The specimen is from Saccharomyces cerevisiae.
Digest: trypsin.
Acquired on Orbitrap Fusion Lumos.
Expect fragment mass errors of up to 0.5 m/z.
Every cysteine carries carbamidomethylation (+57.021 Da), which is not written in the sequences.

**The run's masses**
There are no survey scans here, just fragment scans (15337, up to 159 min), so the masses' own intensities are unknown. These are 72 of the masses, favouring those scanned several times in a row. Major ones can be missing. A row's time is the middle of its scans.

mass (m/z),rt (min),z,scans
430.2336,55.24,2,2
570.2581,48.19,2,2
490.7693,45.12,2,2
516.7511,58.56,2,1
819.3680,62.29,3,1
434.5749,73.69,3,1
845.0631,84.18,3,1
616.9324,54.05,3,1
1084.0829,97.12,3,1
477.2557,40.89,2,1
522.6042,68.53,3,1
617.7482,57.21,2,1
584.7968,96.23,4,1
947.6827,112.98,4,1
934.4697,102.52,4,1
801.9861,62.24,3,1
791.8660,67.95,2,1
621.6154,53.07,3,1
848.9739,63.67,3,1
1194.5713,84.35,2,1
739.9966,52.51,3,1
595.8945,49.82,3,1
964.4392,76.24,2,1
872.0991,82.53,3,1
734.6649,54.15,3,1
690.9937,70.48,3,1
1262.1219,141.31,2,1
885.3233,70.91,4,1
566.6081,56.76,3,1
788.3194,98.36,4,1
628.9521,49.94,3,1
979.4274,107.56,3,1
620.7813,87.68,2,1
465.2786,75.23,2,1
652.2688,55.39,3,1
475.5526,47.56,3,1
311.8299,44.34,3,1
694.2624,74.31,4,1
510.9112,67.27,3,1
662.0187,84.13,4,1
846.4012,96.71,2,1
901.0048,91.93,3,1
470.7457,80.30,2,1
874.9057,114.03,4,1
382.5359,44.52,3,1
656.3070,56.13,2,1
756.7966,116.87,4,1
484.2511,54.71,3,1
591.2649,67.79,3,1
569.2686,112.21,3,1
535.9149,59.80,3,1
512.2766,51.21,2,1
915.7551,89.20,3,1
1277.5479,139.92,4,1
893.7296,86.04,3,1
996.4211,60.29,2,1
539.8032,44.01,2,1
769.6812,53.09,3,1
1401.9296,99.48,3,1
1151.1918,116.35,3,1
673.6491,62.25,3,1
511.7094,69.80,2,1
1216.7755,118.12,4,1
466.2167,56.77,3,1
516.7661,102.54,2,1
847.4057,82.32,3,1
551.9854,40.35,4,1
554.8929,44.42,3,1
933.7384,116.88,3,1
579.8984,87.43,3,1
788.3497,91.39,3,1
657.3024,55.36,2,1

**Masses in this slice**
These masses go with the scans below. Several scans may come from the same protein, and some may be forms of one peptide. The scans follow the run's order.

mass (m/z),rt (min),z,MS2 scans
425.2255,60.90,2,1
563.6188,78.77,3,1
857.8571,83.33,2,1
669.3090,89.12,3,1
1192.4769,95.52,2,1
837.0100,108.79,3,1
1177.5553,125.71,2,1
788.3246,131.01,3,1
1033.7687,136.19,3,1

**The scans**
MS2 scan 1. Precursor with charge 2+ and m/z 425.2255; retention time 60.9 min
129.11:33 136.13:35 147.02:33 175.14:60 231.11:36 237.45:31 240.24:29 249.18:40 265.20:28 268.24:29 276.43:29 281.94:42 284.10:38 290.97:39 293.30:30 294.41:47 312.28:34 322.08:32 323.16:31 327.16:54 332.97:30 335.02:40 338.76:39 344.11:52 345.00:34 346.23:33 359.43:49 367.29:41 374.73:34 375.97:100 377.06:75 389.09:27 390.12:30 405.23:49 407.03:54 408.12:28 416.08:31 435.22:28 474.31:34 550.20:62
Peaks accounted for:
147.02 y1
474.31 y4
375.97 b3
416.08 precursor-H2O++
Rank 1: EFVPTEK
Certainty: 0.90
Other candidates: none close
Protein: Transcription elongation factor S-II (DST1, P07273)

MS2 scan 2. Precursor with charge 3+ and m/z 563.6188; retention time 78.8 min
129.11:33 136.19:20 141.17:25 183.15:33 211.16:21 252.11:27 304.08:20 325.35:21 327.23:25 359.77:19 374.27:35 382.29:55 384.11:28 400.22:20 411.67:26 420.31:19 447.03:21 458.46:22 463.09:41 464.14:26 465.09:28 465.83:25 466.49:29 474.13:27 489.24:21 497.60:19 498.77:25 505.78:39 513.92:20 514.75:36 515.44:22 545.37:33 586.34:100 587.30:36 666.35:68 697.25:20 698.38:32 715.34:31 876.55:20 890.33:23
Peaks accounted for:
374.27 y3
489.24 y4
586.34 y5
715.34 y6
463.09 y8++
498.77 y9++
129.11 y1-H2O
384.11 b4-H3PO4
382.29 b8-H3PO4++
876.55 b9-H3PO4
666.35 b13-H3PO4++ or b7-H3PO4
587.30 y5 M+1
Rank 1: S[Phospho]VSKPNAPLEPDNIK
Certainty: 0.65
Other candidates: SVS[Phospho]KPNAPLEPDNIK (confidence 0.35)
These differ only in where the modification sits.
Protein: Probable DNA-binding protein SNT1 (SNT1, P25357)

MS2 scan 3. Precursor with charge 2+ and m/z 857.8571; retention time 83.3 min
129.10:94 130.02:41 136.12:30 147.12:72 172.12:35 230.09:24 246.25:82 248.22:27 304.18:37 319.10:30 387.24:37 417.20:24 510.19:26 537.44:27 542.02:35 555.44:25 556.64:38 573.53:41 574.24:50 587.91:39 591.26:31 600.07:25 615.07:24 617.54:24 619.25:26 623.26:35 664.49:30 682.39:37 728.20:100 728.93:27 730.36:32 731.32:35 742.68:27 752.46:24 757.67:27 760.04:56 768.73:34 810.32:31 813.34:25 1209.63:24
Peaks accounted for:
147.12 y1
246.25 y2
304.18 b2
387.24 b3-H3PO4
730.36 b6-H3PO4
810.32 b6-H2O
129.10 a1
Rank 1: RFT[Phospho]NNDM[Oxidation]DS[Phospho]IVVK
Certainty: 0.99
Other candidates: none close
Protein: Vacuolar amino acid transporter 1 (AVT1, P47082)

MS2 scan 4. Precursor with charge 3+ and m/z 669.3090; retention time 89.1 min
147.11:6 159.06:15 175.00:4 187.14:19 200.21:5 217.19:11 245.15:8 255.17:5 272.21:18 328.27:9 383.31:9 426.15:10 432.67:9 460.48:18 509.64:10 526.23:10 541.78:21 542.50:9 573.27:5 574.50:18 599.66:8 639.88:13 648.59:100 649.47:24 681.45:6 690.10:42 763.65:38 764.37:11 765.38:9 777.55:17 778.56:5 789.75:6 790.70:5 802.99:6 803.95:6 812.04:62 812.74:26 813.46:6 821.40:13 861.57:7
Peaks accounted for:
175.00 y1
272.21 y2
599.66 y10++
648.59 y11++
432.67 y11+++
812.74 y13++
574.50 y14+++
187.14 b2
383.31 b4
255.17 y2-NH3
690.10 y12-H3PO4++
159.06 a2
460.48 y8-H2O++ or y12-H3PO4+++
526.23 y9++ or b9-H2O++
763.65 y13-H3PO4++ or b13++
Rank 1: DAVPFT[Phospho]PFNGDREAHPR
Certainty: 0.98
Other candidates: none close
Protein: RNA polymerase II transcription factor B subunit 3 (TFB3, Q03290)

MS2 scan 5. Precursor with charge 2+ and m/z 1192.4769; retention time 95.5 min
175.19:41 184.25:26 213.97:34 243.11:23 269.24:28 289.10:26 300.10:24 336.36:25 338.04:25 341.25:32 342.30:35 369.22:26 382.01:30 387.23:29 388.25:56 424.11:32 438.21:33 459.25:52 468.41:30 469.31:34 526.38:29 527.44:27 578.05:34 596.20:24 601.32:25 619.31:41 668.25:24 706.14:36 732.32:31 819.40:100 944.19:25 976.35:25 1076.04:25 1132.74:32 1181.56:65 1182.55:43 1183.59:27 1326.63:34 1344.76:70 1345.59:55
Peaks accounted for:
175.19 y1
289.10 y2
388.25 y3
459.25 y4
619.31 y5
732.32 y6
819.40 y7
1181.56 y10
1344.76 y11
243.11 b4
300.10 b5
387.23 b6
601.32 y5-H2O
369.22 b6-H2O
1182.55 y10 M+1
1345.59 y11 M+1
Rank 1: GAGGGSS[Phospho]AGN[Deamidated]GSVYSCDSLCAVNR
Certainty: 0.90
Other candidates: none close
Protein: Putative Xaa-Pro aminopeptidase FRA1 (FRA1, Q07825)

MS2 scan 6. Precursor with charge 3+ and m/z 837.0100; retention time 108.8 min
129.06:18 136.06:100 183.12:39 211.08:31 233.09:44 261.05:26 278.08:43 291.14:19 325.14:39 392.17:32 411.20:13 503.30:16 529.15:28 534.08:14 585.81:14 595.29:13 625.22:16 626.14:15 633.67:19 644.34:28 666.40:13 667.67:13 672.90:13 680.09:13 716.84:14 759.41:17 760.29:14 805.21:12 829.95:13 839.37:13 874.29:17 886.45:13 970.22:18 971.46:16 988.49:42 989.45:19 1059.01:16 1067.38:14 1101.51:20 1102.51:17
Peaks accounted for:
291.14 y3
392.17 y4
529.15 y5
644.34 y6
759.41 y7
874.29 y8
988.49 y9
1101.51 y10
278.08 b2
129.06 y1-H2O
261.05 b2-NH3
839.37 b7-NH3
136.06 immonium Y
989.45 y9 M+1
1102.51 y10 M+1
Rank 1: YNPLNS[Phospho]SASNS[Phospho]LLNDDDHTSGK
Certainty: 0.15
Other candidates: YNPLNS[Phospho]SAS[Phospho]NSLLNDDDHTSGK (confidence 0.15); YNPLNSS[Phospho]ASNS[Phospho]LLNDDDHTSGK (confidence 0.15); YNPLNSSAS[Phospho]NS[Phospho]LLNDDDHTSGK (confidence 0.15); anything else (confidence 0.40)
These differ only in where the modification sits.
Protein: Target of rapamycin complex 2 subunit AVO1 (AVO1, Q08236), if the peptide is right

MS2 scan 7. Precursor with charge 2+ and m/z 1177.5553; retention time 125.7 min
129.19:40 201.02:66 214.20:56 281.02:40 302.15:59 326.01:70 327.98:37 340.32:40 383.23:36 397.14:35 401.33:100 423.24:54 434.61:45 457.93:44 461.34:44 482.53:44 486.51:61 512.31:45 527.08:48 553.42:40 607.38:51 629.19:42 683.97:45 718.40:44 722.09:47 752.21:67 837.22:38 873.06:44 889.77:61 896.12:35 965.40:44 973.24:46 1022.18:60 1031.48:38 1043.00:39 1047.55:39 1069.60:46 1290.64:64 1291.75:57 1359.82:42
Peaks accounted for:
397.14 y3
965.40 y9
1290.64 y12
214.20 b2
129.19 y1-H2O
1022.18 y19-H3PO4++
837.22 b8-H3PO4
1291.75 y12 M+1
Rank 1: VNLSENT[Phospho]PEPDLPALEASYSK
Certainty: 0.55
Other candidates: VNLS[Phospho]ENTPEPDLPALEASYSK (confidence 0.35)
These differ only in where the modification sits.
Protein: Structural maintenance of chromosomes protein 4 (SMC4, Q12267)

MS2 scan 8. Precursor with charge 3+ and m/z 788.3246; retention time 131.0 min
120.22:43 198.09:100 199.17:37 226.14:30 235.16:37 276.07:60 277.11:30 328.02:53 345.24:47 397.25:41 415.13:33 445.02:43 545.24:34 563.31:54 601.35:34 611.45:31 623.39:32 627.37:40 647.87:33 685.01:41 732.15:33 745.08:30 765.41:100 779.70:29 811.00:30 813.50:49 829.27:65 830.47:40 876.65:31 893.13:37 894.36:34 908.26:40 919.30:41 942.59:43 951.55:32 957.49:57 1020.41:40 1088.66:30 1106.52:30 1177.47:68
Peaks accounted for:
276.07 y2
627.37 y5
829.27 y7
957.49 y8
908.26 y15++
811.00 b15++
198.09 b3-H2O
120.22 immonium F
Rank 1: GSAFSPDDSVS[Phospho]QFQSDGFM[Oxidation]TR as its M+1 isotope
Certainty: 0.30
Other candidates: GSAFS[Phospho]PDDSVSQFQSDGFM[Oxidation]TR as its M+1 isotope (confidence 0.25); GSAFSPDDS[Phospho]VSQFQSDGFM[Oxidation]TR as its M+1 isotope (confidence 0.20); GS[Phospho]AFSPDDSVSQFQSDGFM[Oxidation]TR as its M+1 isotope (confidence 0.10)
These differ only in where the modification sits.
Protein: Vacuolar amino acid transporter 1 (AVT1, P47082)

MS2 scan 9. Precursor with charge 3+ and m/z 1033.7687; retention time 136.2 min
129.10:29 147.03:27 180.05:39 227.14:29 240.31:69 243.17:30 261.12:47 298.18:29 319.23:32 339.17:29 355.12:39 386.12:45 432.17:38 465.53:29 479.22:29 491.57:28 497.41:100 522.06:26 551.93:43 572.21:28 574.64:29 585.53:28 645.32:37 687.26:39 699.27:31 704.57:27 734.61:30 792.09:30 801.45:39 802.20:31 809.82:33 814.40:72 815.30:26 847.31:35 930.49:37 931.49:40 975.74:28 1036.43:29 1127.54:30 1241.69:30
Peaks accounted for:
147.03 y1
319.23 y3
432.17 y4
298.18 b2
687.26 b5
801.45 b6
930.49 b7
129.10 y1-H2O
Rank 1: HCLYLNELEAAEGSDDES[Phospho]GSES[Phospho]ILTAK as its M+1 isotope
Certainty: 0.25
Other candidates: HCLYLNELEAAEGSDDESGS[Phospho]ES[Phospho]ILTAK as its M+1 isotope (confidence 0.20); HCLYLNELEAAEGSDDES[Phospho]GS[Phospho]ESILTAK as its M+1 isotope (confidence 0.15); HCLYLNELEAAEGS[Phospho]DDESGSES[Phospho]ILTAK as its M+1 isotope (confidence 0.15); anything else (confidence 0.25)
These differ only in where the modification sits.
Protein: Tyrosine-protein phosphatase-like protein OCA2 (OCA2, P53949), if the peptide is right

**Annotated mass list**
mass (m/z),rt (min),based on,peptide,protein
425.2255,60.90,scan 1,EFVPTEK,DST1
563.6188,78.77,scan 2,S[Phospho]VSKPNAPLEPDNIK (site uncertain),SNT1
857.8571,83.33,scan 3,RFT[Phospho]NNDM[Oxidation]DS[Phospho]IVVK,AVT1
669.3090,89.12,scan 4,DAVPFT[Phospho]PFNGDREAHPR,TFB3
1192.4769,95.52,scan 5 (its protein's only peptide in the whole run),GAGGGSS[Phospho]AGN[Deamidated]GSVYSCDSLCAVNR,FRA1 (rests on one peptide)
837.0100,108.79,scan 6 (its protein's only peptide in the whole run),YNPLNS[Phospho]SASNS[Phospho]LLNDDDHTSGK (only a guess),"AVO1, if the peptide is right (rests on one peptide)"
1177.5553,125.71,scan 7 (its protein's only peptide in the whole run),VNLSENT[Phospho]PEPDLPALEASYSK (site uncertain),SMC4 (rests on one peptide)
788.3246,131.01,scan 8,GSAFSPDDSVS[Phospho]QFQSDGFM[Oxidation]TR as its M+1 isotope (site uncertain),AVT1
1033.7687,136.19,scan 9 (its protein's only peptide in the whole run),HCLYLNELEAAEGSDDES[Phospho]GSES[Phospho]ILTAK as its M+1 isotope (only a guess),"OCA2, if the peptide is right (rests on one peptide)"

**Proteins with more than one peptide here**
- Scans 3 and 8: 2 peptides of Vacuolar amino acid transporter 1 (AVT1, P47082). These scans cover residues 27-47 and 179-191 of its 602 residues.